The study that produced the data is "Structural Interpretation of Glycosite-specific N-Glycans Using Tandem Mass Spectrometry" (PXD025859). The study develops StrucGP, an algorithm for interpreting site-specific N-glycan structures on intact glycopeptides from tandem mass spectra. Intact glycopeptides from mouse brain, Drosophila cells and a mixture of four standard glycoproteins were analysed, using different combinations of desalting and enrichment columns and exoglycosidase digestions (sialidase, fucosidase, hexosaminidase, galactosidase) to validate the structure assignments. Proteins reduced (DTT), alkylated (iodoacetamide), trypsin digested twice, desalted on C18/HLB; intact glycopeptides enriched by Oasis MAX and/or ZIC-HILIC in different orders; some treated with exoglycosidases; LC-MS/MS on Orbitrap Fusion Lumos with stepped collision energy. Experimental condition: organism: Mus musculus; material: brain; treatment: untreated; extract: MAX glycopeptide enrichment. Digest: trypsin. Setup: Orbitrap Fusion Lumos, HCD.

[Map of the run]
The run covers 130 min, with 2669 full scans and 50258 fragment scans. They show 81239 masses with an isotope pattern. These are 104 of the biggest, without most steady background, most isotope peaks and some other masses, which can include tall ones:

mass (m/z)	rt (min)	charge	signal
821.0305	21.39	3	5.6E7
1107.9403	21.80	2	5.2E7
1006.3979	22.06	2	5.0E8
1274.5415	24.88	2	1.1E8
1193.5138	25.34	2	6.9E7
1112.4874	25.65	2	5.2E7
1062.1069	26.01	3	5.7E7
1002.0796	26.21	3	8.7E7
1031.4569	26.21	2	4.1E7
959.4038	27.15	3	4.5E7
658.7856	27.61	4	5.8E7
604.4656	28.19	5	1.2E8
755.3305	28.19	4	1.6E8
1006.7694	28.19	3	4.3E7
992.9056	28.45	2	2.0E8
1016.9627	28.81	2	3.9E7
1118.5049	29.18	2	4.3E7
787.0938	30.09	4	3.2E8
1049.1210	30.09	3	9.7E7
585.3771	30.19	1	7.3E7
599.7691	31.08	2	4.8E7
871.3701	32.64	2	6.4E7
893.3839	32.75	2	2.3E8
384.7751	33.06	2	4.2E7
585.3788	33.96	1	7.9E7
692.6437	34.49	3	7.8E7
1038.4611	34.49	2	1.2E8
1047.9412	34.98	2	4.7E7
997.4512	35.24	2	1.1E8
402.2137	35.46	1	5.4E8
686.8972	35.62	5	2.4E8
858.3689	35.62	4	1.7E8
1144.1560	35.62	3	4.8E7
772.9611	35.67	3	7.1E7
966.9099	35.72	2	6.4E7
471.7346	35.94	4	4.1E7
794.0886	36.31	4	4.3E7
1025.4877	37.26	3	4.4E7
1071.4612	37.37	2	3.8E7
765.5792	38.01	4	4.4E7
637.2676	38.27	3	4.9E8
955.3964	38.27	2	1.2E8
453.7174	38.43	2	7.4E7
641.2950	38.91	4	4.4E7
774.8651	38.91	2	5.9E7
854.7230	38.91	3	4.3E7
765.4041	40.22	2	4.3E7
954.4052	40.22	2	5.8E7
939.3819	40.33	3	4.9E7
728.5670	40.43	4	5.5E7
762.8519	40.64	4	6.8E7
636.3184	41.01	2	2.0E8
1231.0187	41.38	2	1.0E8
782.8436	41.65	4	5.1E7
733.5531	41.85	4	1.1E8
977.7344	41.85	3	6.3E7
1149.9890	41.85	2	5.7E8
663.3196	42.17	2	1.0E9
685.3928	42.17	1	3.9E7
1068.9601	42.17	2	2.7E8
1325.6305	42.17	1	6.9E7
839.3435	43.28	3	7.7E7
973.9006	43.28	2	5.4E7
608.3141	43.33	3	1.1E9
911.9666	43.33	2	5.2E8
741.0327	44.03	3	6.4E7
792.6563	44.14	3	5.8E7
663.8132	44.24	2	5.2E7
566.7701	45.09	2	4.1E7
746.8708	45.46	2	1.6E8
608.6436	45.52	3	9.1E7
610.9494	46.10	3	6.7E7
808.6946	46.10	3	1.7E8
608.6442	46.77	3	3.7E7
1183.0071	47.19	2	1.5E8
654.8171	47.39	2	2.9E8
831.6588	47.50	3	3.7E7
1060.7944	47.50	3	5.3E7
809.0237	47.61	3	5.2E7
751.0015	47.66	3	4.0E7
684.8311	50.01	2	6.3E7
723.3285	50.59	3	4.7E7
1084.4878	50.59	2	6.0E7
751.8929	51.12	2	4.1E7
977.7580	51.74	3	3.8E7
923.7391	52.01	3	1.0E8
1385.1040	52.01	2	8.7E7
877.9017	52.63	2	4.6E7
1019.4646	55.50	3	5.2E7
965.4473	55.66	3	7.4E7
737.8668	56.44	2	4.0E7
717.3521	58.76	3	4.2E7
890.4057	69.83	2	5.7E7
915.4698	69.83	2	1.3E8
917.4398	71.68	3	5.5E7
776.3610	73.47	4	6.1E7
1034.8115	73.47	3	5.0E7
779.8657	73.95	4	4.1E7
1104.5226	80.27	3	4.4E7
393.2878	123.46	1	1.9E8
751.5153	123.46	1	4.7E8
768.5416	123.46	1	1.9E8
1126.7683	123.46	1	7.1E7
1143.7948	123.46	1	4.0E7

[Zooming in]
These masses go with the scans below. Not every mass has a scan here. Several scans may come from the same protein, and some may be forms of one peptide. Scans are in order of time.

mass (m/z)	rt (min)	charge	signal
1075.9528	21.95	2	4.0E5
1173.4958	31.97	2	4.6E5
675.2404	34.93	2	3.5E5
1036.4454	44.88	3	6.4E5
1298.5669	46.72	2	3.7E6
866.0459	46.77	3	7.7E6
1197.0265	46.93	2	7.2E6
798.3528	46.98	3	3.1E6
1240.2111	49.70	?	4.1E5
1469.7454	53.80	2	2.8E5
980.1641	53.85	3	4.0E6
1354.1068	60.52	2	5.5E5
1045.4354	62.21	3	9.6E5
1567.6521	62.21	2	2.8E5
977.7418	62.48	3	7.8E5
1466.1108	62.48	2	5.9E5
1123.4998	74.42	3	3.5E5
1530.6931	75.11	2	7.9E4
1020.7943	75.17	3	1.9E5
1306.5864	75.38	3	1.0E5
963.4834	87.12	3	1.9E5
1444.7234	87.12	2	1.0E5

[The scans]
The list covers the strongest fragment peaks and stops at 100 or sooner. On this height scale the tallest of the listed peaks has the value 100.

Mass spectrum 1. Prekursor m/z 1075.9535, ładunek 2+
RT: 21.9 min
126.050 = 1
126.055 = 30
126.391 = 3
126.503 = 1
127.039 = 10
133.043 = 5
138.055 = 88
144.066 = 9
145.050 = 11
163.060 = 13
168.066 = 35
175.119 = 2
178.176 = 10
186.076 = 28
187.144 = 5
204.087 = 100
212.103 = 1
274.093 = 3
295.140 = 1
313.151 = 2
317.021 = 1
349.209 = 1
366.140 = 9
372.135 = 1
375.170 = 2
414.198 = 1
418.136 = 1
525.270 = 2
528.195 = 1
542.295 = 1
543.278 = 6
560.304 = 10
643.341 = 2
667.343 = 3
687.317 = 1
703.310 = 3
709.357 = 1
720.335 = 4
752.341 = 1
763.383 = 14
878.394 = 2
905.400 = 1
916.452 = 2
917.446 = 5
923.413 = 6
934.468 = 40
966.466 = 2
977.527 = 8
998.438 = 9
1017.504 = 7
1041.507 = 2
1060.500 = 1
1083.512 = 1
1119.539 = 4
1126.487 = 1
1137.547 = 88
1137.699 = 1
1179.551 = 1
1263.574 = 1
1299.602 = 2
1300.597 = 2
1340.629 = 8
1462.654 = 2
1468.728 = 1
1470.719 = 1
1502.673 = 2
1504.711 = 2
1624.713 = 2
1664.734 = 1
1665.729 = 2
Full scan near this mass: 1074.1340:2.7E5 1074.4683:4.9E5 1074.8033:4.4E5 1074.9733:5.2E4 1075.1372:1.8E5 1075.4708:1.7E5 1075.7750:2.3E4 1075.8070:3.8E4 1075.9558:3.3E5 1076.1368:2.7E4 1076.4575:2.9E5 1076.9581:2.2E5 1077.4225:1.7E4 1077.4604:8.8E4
Peak annotations: 204.09 = HexNAc oxonium | 1137.55 = Y1 | 138.06 = HexNAc fragment oxonium | 934.47 = Y0 | 168.07 = HexNAc-2H2O oxonium | 186.08 = HexNAc-H2O oxonium | 560.30 = y5 | 366.14 = HexHexNAc oxonium | 144.07 = HexNAc fragment oxonium | 1340.63 = Y2 | 543.28 = y5-NH3 | 133.04 = immonium C(cam) | 187.14 = a2 | 720.34 = y6 | 703.31 = y6-NH3 | 375.17 = b3 | 313.15 = int(PNT) | 1502.67 = Y3 | 1665.73 = Y4 iso1 | 414.20 = int(PNTT) | 542.30 = y5-H2O | 372.14 = int(C(cam)PN) | 212.10 = int(PN) | 687.32 = b6 | 528.20 = Hex2HexNAc oxonium | 349.21 = y3 | 295.14 = int(PNT-H2O) | 1664.73 = Y4
Peptide call: TLC(cam)PN(HexNAc2Hex5)TTK
Confidence: 90%
Next best: none close
Source protein: Metabotropic glutamate receptor 3 (Grm3, Q9QYS2)

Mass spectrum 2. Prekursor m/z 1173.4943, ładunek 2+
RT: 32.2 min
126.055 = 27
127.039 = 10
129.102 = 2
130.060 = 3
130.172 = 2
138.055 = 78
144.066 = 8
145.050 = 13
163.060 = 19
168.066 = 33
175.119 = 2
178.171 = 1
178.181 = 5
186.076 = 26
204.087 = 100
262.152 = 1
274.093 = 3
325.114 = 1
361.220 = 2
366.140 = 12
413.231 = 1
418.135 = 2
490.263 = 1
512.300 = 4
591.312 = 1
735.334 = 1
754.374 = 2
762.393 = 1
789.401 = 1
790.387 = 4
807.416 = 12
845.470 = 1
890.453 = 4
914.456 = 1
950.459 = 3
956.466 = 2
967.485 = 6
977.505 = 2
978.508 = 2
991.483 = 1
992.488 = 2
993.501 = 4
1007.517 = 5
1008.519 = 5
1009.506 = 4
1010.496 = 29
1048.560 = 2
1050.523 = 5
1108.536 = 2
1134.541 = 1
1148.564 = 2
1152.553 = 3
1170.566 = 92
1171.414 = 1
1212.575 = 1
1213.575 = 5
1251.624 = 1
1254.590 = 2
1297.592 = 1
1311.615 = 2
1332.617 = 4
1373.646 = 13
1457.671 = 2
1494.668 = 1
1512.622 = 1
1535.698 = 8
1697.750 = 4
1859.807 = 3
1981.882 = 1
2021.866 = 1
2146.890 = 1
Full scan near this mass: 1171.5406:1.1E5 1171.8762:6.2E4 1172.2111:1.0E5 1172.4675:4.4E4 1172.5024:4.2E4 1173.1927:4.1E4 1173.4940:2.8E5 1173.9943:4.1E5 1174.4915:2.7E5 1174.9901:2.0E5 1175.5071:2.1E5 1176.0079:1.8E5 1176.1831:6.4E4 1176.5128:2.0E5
Peak annotations: 204.09 = HexNAc oxonium | 1170.57 = Y1 | 138.06 = HexNAc fragment oxonium | 168.07 = HexNAc-2H2O oxonium | 186.08 = HexNAc-H2O oxonium | 1373.65 = Y2 | 366.14 = HexHexNAc oxonium | 1535.70 = Y3 | 144.07 = HexNAc fragment oxonium | 967.49 = Y0 | 1697.75 = Y4 | 1859.81 = Y5 | 175.12 = y1 | 754.37 = y6 | 361.22 = y3 | 490.26 = y4 | 262.15 = y2 | 591.31 = y5
Peptide call: VNYTEVSR with an N-glycan of about 1378 Da, composition not settled
Confidence: 90%
Next best: none close
Source protein: Alpha-N-acetylgalactosaminidase (Naga, Q9QWR8)

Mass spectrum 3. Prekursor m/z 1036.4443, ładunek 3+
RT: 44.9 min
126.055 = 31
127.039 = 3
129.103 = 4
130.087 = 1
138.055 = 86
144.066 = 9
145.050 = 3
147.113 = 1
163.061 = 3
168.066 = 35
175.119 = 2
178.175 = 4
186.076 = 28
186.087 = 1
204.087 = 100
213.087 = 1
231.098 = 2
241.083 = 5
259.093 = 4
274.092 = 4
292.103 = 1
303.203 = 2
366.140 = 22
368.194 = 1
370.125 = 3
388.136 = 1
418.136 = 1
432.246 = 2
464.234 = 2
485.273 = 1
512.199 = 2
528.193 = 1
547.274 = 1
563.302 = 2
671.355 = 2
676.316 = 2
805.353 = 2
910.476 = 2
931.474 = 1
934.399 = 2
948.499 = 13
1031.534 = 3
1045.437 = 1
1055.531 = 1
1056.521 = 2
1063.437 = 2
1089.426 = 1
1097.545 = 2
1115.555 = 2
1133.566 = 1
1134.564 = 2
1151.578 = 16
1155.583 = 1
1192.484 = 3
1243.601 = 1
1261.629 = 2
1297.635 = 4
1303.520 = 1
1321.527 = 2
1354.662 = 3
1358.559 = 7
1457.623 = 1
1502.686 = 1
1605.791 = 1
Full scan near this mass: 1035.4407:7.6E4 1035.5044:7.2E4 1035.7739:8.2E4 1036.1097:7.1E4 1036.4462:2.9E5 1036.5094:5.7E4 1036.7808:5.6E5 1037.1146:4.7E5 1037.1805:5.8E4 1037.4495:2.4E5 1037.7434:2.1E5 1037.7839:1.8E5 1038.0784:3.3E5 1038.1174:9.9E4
Peak annotations: 204.09 = HexNAc oxonium | 138.06 = HexNAc fragment oxonium | 168.07 = HexNAc-2H2O oxonium | 186.08 = HexNAc-H2O oxonium | 366.14 = HexHexNAc oxonium | 1151.58 = Y1 | 948.50 = Y0 | 144.07 = HexNAc fragment oxonium | 1297.64 = Y1+Fuc | 129.10 = y1-H2O | 1354.66 = Y2 | 464.23 = y3 | 563.30 = y4 | 512.20 = HexHexNAcFuc oxonium | 671.36 = b6 | 485.27 = b5 | 147.11 = y1 | 186.09 = b2 | 368.19 = b4-H2O | 130.09 = y1-NH3 | 528.19 = Hex2HexNAc oxonium
Peptide call: NATVVWMK carrying about 2159 Da of N-glycan of unsettled composition
Confidence: 90%
Next best: none close
Source protein: CD166 antigen (Alcam, Q61490)

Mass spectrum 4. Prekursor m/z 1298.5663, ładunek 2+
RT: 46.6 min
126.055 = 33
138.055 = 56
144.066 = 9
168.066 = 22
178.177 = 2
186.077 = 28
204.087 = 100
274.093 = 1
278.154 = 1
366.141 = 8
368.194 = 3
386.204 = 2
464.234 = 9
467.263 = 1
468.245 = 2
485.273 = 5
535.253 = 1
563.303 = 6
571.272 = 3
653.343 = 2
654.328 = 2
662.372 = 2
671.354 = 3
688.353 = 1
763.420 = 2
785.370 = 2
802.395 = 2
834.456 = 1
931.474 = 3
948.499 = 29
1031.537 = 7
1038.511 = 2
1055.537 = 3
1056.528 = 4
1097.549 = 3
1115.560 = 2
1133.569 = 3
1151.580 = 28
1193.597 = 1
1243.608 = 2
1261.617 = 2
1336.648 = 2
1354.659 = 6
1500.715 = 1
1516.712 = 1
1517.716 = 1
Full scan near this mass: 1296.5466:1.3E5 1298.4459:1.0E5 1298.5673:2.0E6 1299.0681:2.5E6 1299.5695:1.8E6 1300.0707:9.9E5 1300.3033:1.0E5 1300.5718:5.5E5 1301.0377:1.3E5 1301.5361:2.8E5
Peak annotations: 204.09 = HexNAc oxonium | 138.06 = HexNAc fragment oxonium | 948.50 = Y0 | 1151.58 = Y1 | 186.08 = HexNAc-H2O oxonium | 168.07 = HexNAc-2H2O oxonium | 144.07 = HexNAc fragment oxonium | 464.23 = y3 | 366.14 = HexHexNAc oxonium | 1354.66 = Y2 | 563.30 = y4 | 485.27 = b5 | 671.35 = b6 | 368.19 = b4-H2O | 386.20 = b4 | 763.42 = y6 | 662.37 = y5 | 654.33 = b6-NH3 | 802.40 = b7 | 653.34 = b6-H2O | 785.37 = b7-NH3 | 468.25 = b5-NH3 | 1500.72 = Y2+Fuc | 834.46 = y7 | 1517.72 = Y3 iso1 | 1516.71 = Y3 | 467.26 = b5-H2O | 278.15 = y2
Peptide call: N(HexNAc5Hex3Fuc1)ATVVWMK
Confidence: 90%
Next best: none close
Source protein: CD166 antigen (Alcam, Q61490)

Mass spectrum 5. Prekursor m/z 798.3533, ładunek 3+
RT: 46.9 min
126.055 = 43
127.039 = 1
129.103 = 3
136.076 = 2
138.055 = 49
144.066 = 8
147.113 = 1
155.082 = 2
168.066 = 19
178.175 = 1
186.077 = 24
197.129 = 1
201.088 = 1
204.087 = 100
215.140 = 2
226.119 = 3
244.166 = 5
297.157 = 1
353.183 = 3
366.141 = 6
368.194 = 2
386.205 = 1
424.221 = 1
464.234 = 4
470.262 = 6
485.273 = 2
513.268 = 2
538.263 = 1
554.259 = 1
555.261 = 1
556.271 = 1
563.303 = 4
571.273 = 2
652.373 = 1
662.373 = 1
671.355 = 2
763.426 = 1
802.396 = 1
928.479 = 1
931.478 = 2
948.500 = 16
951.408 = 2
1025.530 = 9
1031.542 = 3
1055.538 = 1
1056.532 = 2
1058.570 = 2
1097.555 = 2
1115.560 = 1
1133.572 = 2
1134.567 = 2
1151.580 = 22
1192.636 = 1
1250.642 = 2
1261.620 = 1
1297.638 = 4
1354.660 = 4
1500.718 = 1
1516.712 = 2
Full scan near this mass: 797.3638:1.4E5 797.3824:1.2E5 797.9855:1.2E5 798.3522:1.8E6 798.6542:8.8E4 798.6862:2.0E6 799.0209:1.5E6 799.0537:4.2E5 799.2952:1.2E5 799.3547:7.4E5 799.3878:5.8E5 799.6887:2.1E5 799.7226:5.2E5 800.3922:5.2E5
Peak annotations: 204.09 = HexNAc oxonium | 138.06 = HexNAc fragment oxonium | 186.08 = HexNAc-H2O oxonium | 1151.58 = Y1 | 168.07 = HexNAc-2H2O oxonium | 948.50 = Y0 | 144.07 = HexNAc fragment oxonium | 366.14 = HexHexNAc oxonium | 464.23 = y3 | 1354.66 = Y2 | 563.30 = y4 | 1297.64 = Y1+Fuc | 129.10 = y1-H2O | 485.27 = b5 | 368.19 = b4-H2O | 1516.71 = Y3 | 671.36 = b6 | 763.43 = y6 | 662.37 = y5 | 386.21 = b4 | 147.11 = y1 | 1500.72 = Y2+Fuc | 802.40 = b7
Peptide call: N(HexNAc4Hex3Fuc1)ATVVWMK
Confidence: 90%
Next best: none close
Source protein: CD166 antigen (Alcam, Q61490)

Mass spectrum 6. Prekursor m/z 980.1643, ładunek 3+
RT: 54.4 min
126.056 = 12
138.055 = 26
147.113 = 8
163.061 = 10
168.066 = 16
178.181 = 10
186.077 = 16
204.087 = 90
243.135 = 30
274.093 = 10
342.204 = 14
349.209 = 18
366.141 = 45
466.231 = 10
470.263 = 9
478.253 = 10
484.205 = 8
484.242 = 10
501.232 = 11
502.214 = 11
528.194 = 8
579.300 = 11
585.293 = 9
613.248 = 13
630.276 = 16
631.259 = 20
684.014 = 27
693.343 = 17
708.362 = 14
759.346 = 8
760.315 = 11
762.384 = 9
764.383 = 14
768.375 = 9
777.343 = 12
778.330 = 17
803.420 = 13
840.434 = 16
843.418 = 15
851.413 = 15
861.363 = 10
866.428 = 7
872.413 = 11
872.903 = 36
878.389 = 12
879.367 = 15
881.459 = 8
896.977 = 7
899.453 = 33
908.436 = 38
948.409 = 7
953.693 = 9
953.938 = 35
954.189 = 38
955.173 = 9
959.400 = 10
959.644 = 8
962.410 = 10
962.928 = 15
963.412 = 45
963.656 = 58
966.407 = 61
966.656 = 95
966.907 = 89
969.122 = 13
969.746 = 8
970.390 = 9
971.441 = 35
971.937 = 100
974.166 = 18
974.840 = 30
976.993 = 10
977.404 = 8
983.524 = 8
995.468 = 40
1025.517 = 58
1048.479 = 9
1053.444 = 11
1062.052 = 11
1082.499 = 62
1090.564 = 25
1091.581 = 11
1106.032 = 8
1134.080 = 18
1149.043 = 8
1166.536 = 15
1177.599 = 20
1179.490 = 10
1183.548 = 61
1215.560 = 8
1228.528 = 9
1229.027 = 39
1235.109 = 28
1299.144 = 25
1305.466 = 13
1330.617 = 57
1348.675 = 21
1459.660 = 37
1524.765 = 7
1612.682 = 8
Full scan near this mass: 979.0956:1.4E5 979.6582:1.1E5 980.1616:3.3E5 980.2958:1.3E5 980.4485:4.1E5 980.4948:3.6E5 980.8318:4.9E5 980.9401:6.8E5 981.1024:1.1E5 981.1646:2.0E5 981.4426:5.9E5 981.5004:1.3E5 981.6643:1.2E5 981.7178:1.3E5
Peak annotations: 899.45 = y28+++ | 243.14 = b2 | 1235.11 = y26++ | 1090.56 = y23++ | 1299.14 = y27++ | 1348.68 = y28++ | 1177.60 = y25++ | 974.17 = prec-H2O+++ | 1134.08 = y24++ | 840.43 = y17++ | 342.20 = b3 | 708.36 = b14++ | 1062.05 = y22++ | 768.38 = y8 | 762.38 = y16++ | 470.26 = b4 | 585.29 = b5 | 881.46 = y9 | 147.11 = y1 | 866.43 = y27+++ | 896.98 = y18++
Peptide call: IEVQDSSGGTTALRPSASTQALSSSVSSSK
Confidence: 90%
Next best: none close
Source protein: DNA damage-binding protein 1 (Ddb1, Q3U1J4)
Likely interfering peptide: SENGLEFTSSGSANTETTK/2 at m/z 980.45, with 349.21 = y3 | 478.25 = y4 | 501.23 = b5 | 579.30 = y5 | 630.28 = b6 | 693.34 = y6 | 764.38 = y7 | 777.34 = b7 | 851.41 = y8 | 878.39 = b8 | 908.44 = y9 | 995.47 = y10 | 1082.50 = y11 | 1183.55 = y12 | 1330.62 = y13 | 1459.66 = y14

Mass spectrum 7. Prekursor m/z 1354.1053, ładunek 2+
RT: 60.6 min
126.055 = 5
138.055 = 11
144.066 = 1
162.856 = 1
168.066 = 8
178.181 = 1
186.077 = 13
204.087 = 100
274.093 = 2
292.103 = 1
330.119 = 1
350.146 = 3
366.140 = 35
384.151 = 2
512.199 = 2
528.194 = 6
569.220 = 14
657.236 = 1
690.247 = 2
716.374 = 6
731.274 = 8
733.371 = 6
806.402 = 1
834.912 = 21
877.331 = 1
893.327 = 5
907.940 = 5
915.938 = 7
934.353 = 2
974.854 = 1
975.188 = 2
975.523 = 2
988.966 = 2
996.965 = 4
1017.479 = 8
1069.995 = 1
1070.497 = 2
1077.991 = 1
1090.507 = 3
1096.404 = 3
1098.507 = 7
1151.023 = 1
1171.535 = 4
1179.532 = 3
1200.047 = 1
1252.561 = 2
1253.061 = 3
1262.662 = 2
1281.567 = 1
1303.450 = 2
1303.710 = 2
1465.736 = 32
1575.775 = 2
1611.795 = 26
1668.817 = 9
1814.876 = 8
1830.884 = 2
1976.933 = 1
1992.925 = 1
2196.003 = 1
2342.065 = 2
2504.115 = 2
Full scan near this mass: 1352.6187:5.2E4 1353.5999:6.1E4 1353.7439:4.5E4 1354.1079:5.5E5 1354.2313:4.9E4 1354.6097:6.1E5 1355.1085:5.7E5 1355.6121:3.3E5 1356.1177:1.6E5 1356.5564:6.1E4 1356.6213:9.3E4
Peak annotations: none made
Peptide call: no confident match

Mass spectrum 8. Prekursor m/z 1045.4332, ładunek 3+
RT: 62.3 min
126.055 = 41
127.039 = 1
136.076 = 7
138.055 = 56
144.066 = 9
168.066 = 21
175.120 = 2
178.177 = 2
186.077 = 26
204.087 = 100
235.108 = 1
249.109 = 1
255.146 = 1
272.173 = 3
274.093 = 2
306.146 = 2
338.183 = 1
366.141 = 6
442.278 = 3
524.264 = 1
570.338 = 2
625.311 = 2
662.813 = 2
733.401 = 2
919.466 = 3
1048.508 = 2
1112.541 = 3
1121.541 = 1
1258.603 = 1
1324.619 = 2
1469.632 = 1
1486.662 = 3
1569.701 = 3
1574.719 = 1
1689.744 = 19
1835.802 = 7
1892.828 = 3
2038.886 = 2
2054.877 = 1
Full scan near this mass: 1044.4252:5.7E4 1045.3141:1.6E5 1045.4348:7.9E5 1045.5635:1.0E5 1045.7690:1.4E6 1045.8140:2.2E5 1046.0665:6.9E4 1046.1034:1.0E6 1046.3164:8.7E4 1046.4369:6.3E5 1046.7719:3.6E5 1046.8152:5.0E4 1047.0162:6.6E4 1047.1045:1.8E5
Peak annotations: 204.09 = HexNAc oxonium | 138.06 = HexNAc fragment oxonium | 186.08 = HexNAc-H2O oxonium | 168.07 = HexNAc-2H2O oxonium | 1689.74 = Y1 | 144.07 = HexNAc fragment oxonium | 1835.80 = Y1+Fuc | 136.08 = immonium Y | 366.14 = HexHexNAc oxonium | 1486.66 = Y0 | 1892.83 = Y2 | 175.12 = y1 | 2038.89 = Y2+Fuc | 625.31 = y4 | 338.18 = y2 | 2054.88 = Y3 | 1121.54 = y9 | 524.26 = y3
Peptide call: DSYPDGN(HexNAc5Hex3Fuc1)ITWYR
Confidence: 90%
Next best: none close
Source protein: CD166 antigen (Alcam, Q61490)

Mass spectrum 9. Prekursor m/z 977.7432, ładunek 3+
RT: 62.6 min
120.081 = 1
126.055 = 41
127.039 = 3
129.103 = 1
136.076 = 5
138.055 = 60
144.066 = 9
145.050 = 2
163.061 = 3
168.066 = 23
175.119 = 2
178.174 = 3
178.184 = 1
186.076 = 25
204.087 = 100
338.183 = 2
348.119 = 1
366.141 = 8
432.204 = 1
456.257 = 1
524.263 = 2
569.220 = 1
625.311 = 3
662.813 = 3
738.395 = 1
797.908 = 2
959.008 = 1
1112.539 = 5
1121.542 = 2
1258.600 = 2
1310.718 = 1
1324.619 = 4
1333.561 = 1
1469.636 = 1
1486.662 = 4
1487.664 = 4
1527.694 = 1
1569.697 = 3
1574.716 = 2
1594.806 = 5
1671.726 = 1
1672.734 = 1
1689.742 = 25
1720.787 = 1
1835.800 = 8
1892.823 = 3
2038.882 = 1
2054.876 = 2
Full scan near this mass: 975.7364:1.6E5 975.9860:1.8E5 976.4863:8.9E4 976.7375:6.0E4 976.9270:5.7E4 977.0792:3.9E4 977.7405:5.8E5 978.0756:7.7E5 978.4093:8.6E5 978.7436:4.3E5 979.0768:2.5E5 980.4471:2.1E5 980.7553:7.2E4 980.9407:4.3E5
Peak annotations: 204.09 = HexNAc oxonium | 138.06 = HexNAc fragment oxonium | 1689.74 = Y1 | 186.08 = HexNAc-H2O oxonium | 168.07 = HexNAc-2H2O oxonium | 144.07 = HexNAc fragment oxonium | 1835.80 = Y1+Fuc | 366.14 = HexHexNAc oxonium | 136.08 = immonium Y | 1487.66 = Y0 iso1 | 1486.66 = Y0 | 1892.82 = Y2 | 625.31 = y4 | 338.18 = y2 | 175.12 = y1 | 1121.54 = y9 | 2054.88 = Y3 | 524.26 = y3 | 2038.88 = Y2+Fuc | 348.12 = b3-H2O | 738.40 = y5
Peptide call: DSYPDGNITWYR plus an N-glycan near 1445 Da; its composition is open
Confidence: 90%
Next best: none close
Source protein: CD166 antigen (Alcam, Q61490)

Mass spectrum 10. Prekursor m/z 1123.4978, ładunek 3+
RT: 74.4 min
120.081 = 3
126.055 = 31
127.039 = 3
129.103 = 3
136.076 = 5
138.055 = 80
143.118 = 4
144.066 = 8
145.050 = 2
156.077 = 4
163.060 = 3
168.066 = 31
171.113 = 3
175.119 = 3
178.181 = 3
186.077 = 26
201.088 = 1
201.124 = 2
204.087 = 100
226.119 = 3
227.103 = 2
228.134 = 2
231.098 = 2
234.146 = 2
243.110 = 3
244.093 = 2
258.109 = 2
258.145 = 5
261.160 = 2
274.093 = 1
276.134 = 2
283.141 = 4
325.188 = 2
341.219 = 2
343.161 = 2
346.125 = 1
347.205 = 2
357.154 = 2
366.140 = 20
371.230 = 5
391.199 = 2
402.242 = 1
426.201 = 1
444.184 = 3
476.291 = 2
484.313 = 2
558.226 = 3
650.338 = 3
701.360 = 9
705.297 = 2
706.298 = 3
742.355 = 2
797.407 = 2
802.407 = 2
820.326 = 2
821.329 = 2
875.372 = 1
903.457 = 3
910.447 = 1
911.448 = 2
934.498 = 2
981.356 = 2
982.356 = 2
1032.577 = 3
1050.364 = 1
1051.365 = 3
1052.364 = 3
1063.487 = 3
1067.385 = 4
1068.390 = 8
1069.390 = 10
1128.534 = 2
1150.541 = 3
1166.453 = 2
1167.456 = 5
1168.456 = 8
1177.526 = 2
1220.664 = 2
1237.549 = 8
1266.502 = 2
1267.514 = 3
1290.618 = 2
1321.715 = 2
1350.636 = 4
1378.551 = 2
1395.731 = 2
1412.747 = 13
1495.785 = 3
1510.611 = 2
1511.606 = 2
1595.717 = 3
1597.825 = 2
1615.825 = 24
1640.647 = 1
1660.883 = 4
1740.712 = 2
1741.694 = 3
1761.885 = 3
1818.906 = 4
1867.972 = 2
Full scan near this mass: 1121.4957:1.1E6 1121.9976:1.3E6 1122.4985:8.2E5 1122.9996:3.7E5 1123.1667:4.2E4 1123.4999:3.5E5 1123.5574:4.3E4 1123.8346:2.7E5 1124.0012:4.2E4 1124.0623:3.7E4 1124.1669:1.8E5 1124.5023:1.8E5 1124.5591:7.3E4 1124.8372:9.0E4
Peak annotations: 204.09 = HexNAc oxonium | 138.06 = HexNAc fragment oxonium | 168.07 = HexNAc-2H2O oxonium | 186.08 = HexNAc-H2O oxonium | 1615.83 = Y1 | 366.14 = HexHexNAc oxonium | 1412.75 = Y0 | 144.07 = HexNAc fragment oxonium | 371.23 = y3-H2O | 1818.91 = Y2 | 129.10 = y1-H2O | 1761.89 = Y1+Fuc | 650.34 = y6 | 120.08 = immonium F | 341.22 = int(LLN) | 797.41 = y7 | 228.13 = int(LN) | 276.13 = b2 | 911.45 = y8
Peptide call: FQLLNFSSSELK carrying about 1956 Da of N-glycan of unsettled composition
Confidence: 90%
Next best: none close
Source protein: Cell adhesion molecule 1 (Cadm1, Q8R5M8)

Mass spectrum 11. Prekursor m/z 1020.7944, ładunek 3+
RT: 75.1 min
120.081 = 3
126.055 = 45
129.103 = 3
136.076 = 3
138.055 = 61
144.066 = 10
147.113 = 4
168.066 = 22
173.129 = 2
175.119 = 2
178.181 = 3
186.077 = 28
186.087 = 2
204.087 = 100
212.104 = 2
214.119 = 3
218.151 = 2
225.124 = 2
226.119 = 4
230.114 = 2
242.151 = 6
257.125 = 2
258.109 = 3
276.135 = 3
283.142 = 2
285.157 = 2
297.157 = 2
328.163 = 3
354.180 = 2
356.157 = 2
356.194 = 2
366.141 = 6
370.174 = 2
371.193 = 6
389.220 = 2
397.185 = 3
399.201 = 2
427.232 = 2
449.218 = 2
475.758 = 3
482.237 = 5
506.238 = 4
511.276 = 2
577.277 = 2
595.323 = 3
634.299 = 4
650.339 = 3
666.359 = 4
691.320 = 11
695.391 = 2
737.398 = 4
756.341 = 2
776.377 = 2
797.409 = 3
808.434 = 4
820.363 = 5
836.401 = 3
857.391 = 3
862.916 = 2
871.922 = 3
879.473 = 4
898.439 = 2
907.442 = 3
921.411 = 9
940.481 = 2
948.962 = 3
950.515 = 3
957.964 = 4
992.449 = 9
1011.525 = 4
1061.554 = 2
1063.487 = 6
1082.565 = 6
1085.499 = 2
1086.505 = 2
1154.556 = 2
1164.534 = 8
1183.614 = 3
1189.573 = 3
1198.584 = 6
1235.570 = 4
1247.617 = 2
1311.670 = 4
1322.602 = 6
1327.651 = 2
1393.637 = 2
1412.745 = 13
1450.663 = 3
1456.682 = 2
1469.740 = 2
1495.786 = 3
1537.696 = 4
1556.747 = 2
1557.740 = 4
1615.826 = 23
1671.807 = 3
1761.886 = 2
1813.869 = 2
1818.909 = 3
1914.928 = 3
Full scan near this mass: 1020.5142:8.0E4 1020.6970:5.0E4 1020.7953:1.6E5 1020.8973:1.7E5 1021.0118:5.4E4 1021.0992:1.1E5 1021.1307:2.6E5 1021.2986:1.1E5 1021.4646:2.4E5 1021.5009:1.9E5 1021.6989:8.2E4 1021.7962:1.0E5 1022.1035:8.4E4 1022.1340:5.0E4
Peak annotations: 204.09 = HexNAc oxonium | 138.06 = HexNAc fragment oxonium | 186.08 = HexNAc-H2O oxonium | 1615.83 = Y1 | 168.07 = HexNAc-2H2O oxonium | 1412.75 = Y0 | 144.07 = HexNAc fragment oxonium | 366.14 = HexHexNAc oxonium | 242.15 = int(QL) | 147.11 = y1 | 1818.91 = Y2 | 650.34 = y6 | 129.10 = y1-H2O | 120.08 = immonium F | 276.14 = b2 | 797.41 = y7 | 1761.89 = Y1+Fuc | 389.22 = b3
Peptide call: FQLLN(HexNAc5Hex3Fuc1)FSSSELK
Confidence: 90%
Next best: none close
Source protein: Cell adhesion molecule 1 (Cadm1, Q8R5M8)

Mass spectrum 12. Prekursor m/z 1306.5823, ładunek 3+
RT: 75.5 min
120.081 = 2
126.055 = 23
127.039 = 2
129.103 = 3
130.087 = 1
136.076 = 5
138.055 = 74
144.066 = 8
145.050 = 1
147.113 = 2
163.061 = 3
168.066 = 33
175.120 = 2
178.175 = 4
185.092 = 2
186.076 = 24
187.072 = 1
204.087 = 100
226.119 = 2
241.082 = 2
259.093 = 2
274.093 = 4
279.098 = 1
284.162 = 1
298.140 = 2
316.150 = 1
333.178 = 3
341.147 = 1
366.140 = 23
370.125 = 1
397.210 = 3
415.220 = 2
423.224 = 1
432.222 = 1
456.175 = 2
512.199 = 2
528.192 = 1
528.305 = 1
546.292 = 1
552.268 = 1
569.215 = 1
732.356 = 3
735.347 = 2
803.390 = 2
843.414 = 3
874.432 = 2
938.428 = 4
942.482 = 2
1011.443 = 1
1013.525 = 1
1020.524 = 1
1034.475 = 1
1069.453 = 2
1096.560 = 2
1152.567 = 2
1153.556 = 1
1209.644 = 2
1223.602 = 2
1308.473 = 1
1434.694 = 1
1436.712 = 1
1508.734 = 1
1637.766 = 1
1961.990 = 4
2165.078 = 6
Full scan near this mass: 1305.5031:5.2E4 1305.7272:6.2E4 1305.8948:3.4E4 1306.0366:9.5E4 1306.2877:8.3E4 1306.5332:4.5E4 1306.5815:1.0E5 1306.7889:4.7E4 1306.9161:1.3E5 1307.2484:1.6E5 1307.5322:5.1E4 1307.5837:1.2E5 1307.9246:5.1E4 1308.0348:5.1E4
Peak annotations: 204.09 = HexNAc oxonium | 138.06 = HexNAc fragment oxonium | 168.07 = HexNAc-2H2O oxonium | 186.08 = HexNAc-H2O oxonium | 366.14 = HexHexNAc oxonium | 144.07 = HexNAc fragment oxonium | 2165.08 = Y1 | 1961.99 = Y0 | 397.21 = b4-H2O | 129.10 = y1-H2O | 843.41 = b8 | 298.14 = b3-H2O | 942.48 = b9 | 415.22 = b4 | 1096.56 = b11-H2O | 512.20 = HexHexNAcFuc oxonium | 147.11 = y1 | 735.35 = y6 | 1209.64 = b12-H2O | 528.31 = b5 | 316.15 = b3 | 1013.53 = b10 | 1434.69 = y13 | 1020.52 = y9 | 187.07 = int(EG) | 528.19 = Hex2HexNAc oxonium | 130.09 = y1-NH3
Peptide call: DVTVIEGEVATISC(cam)QVNK plus an N-glycan near 1956 Da; its composition is open
Confidence: 90%
Next best: none close
Source protein: Cell adhesion molecule 1 (Cadm1, Q8R5M8)

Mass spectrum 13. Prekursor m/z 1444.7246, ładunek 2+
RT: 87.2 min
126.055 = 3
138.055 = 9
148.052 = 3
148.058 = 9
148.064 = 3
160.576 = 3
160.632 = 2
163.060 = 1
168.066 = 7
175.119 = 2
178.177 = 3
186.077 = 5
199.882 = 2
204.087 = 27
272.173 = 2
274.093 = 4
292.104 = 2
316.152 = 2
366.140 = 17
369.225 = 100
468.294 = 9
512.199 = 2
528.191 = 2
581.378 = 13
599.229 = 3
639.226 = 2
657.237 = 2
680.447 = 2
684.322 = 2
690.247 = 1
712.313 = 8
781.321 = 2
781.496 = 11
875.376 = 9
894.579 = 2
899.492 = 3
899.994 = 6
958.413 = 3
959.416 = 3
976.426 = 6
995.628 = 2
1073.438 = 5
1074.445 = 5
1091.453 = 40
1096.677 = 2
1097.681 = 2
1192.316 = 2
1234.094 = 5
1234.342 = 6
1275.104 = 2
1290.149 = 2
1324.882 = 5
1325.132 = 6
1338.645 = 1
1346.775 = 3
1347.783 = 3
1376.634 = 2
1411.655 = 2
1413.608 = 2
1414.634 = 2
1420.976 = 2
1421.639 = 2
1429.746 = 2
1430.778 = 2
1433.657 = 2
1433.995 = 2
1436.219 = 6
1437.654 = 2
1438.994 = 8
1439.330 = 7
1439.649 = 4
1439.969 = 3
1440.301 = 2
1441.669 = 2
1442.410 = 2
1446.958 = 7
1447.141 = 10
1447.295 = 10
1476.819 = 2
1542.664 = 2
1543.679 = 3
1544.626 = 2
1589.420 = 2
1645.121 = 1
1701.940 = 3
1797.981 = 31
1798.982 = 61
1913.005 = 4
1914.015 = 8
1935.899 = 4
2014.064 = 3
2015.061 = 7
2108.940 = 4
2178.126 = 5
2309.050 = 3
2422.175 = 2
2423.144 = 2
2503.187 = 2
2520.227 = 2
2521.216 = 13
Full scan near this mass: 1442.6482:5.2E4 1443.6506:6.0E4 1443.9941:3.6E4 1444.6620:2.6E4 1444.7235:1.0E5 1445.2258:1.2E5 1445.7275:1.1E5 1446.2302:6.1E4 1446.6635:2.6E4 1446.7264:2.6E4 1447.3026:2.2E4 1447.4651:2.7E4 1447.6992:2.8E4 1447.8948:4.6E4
Peak annotations: 369.23 = y3 | 1798.98 = y16 iso1 | 1091.45 = b8 | 1797.98 = y16 | 581.38 = y5 | 781.50 = y7 | 468.29 = y4 | 875.38 = b6 | 1914.02 = y17 iso1 | 712.31 = b5 | 2015.06 = y18 iso1 | 899.99 = y16++ iso1 | 976.43 = b7 | 1074.45 = b8-H2O iso1 | 1073.44 = b8-H2O | 1913.01 = y17 | 899.49 = y16++ | 1347.78 = y12 iso1 | 1346.78 = y12 | 2014.06 = y18 | 599.23 = b4 | 959.42 = b7-H2O iso1 | 958.41 = b7-H2O | 1543.68 = b12 iso1 | 680.45 = y6 | 2503.19 = b21-NH3 | 684.32 = a5 | 1097.68 = y10 iso1 | 1096.68 = y10 | 2520.23 = b21 | 1413.61 = b11 | 995.63 = y9 | 894.58 = y8 | 272.17 = y2 | 1542.66 = b12 | 175.12 = y1
Peptide call: YFC(cam)QLYTDPPQESYTTITVLVPPR
Confidence: 99%
Next best: none close
Source protein: Cell adhesion molecule 1 (Cadm1, Q8R5M8)

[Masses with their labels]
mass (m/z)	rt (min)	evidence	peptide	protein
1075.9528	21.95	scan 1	TLC(cam)PN(HexNAc2Hex5)TTK	Grm3
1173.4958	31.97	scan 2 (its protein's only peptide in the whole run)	VNYTEVSR with an N-glycan of about 1378 Da, composition not settled	Naga (rests on one peptide)
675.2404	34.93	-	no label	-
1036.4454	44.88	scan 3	NATVVWMK carrying about 2159 Da of N-glycan of unsettled composition	Alcam
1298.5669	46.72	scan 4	N(HexNAc5Hex3Fuc1)ATVVWMK	Alcam
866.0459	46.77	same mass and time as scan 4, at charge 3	N(HexNAc5Hex3Fuc1)ATVVWMK	Alcam
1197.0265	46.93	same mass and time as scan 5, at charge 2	N(HexNAc4Hex3Fuc1)ATVVWMK	Alcam
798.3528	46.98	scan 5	N(HexNAc4Hex3Fuc1)ATVVWMK	Alcam
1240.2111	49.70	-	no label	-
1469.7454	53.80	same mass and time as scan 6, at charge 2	IEVQDSSGGTTALRPSASTQALSSSVSSSK	Ddb1
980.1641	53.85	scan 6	IEVQDSSGGTTALRPSASTQALSSSVSSSK	Ddb1
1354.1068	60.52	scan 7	no label	-
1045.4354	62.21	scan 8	DSYPDGN(HexNAc5Hex3Fuc1)ITWYR	Alcam
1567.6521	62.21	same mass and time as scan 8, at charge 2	DSYPDGN(HexNAc5Hex3Fuc1)ITWYR	Alcam
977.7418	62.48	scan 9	DSYPDGNITWYR carrying about 1445 Da of N-glycan of unsettled composition	Alcam
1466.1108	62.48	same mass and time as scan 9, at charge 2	DSYPDGNITWYR carrying about 1445 Da of N-glycan of unsettled composition	Alcam
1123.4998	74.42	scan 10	FQLLNFSSSELK, glycosylated (about 1956 Da of glycan, composition uncertain)	Cadm1
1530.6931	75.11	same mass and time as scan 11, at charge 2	FQLLN(HexNAc5Hex3Fuc1)FSSSELK	Cadm1
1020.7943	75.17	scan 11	FQLLN(HexNAc5Hex3Fuc1)FSSSELK	Cadm1
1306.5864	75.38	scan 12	DVTVIEGEVATISC(cam)QVNK plus an N-glycan near 1956 Da; its composition is open	Cadm1
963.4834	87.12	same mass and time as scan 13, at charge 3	YFC(cam)QLYTDPPQESYTTITVLVPPR	Cadm1
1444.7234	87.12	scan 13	YFC(cam)QLYTDPPQESYTTITVLVPPR	Cadm1

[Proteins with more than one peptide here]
- Scans 3, 4, 5, 8 and 9: 2 peptides of CD166 antigen (Alcam, Q61490). These scans cover residues 161-172 and 361-368 of its 583 residues.
- Scans 10, 11, 12 and 13: 3 peptides of Cell adhesion molecule 1 (Cadm1, Q8R5M8). These scans cover residues 54-71, 100-111 and 125-148 of its 456 residues.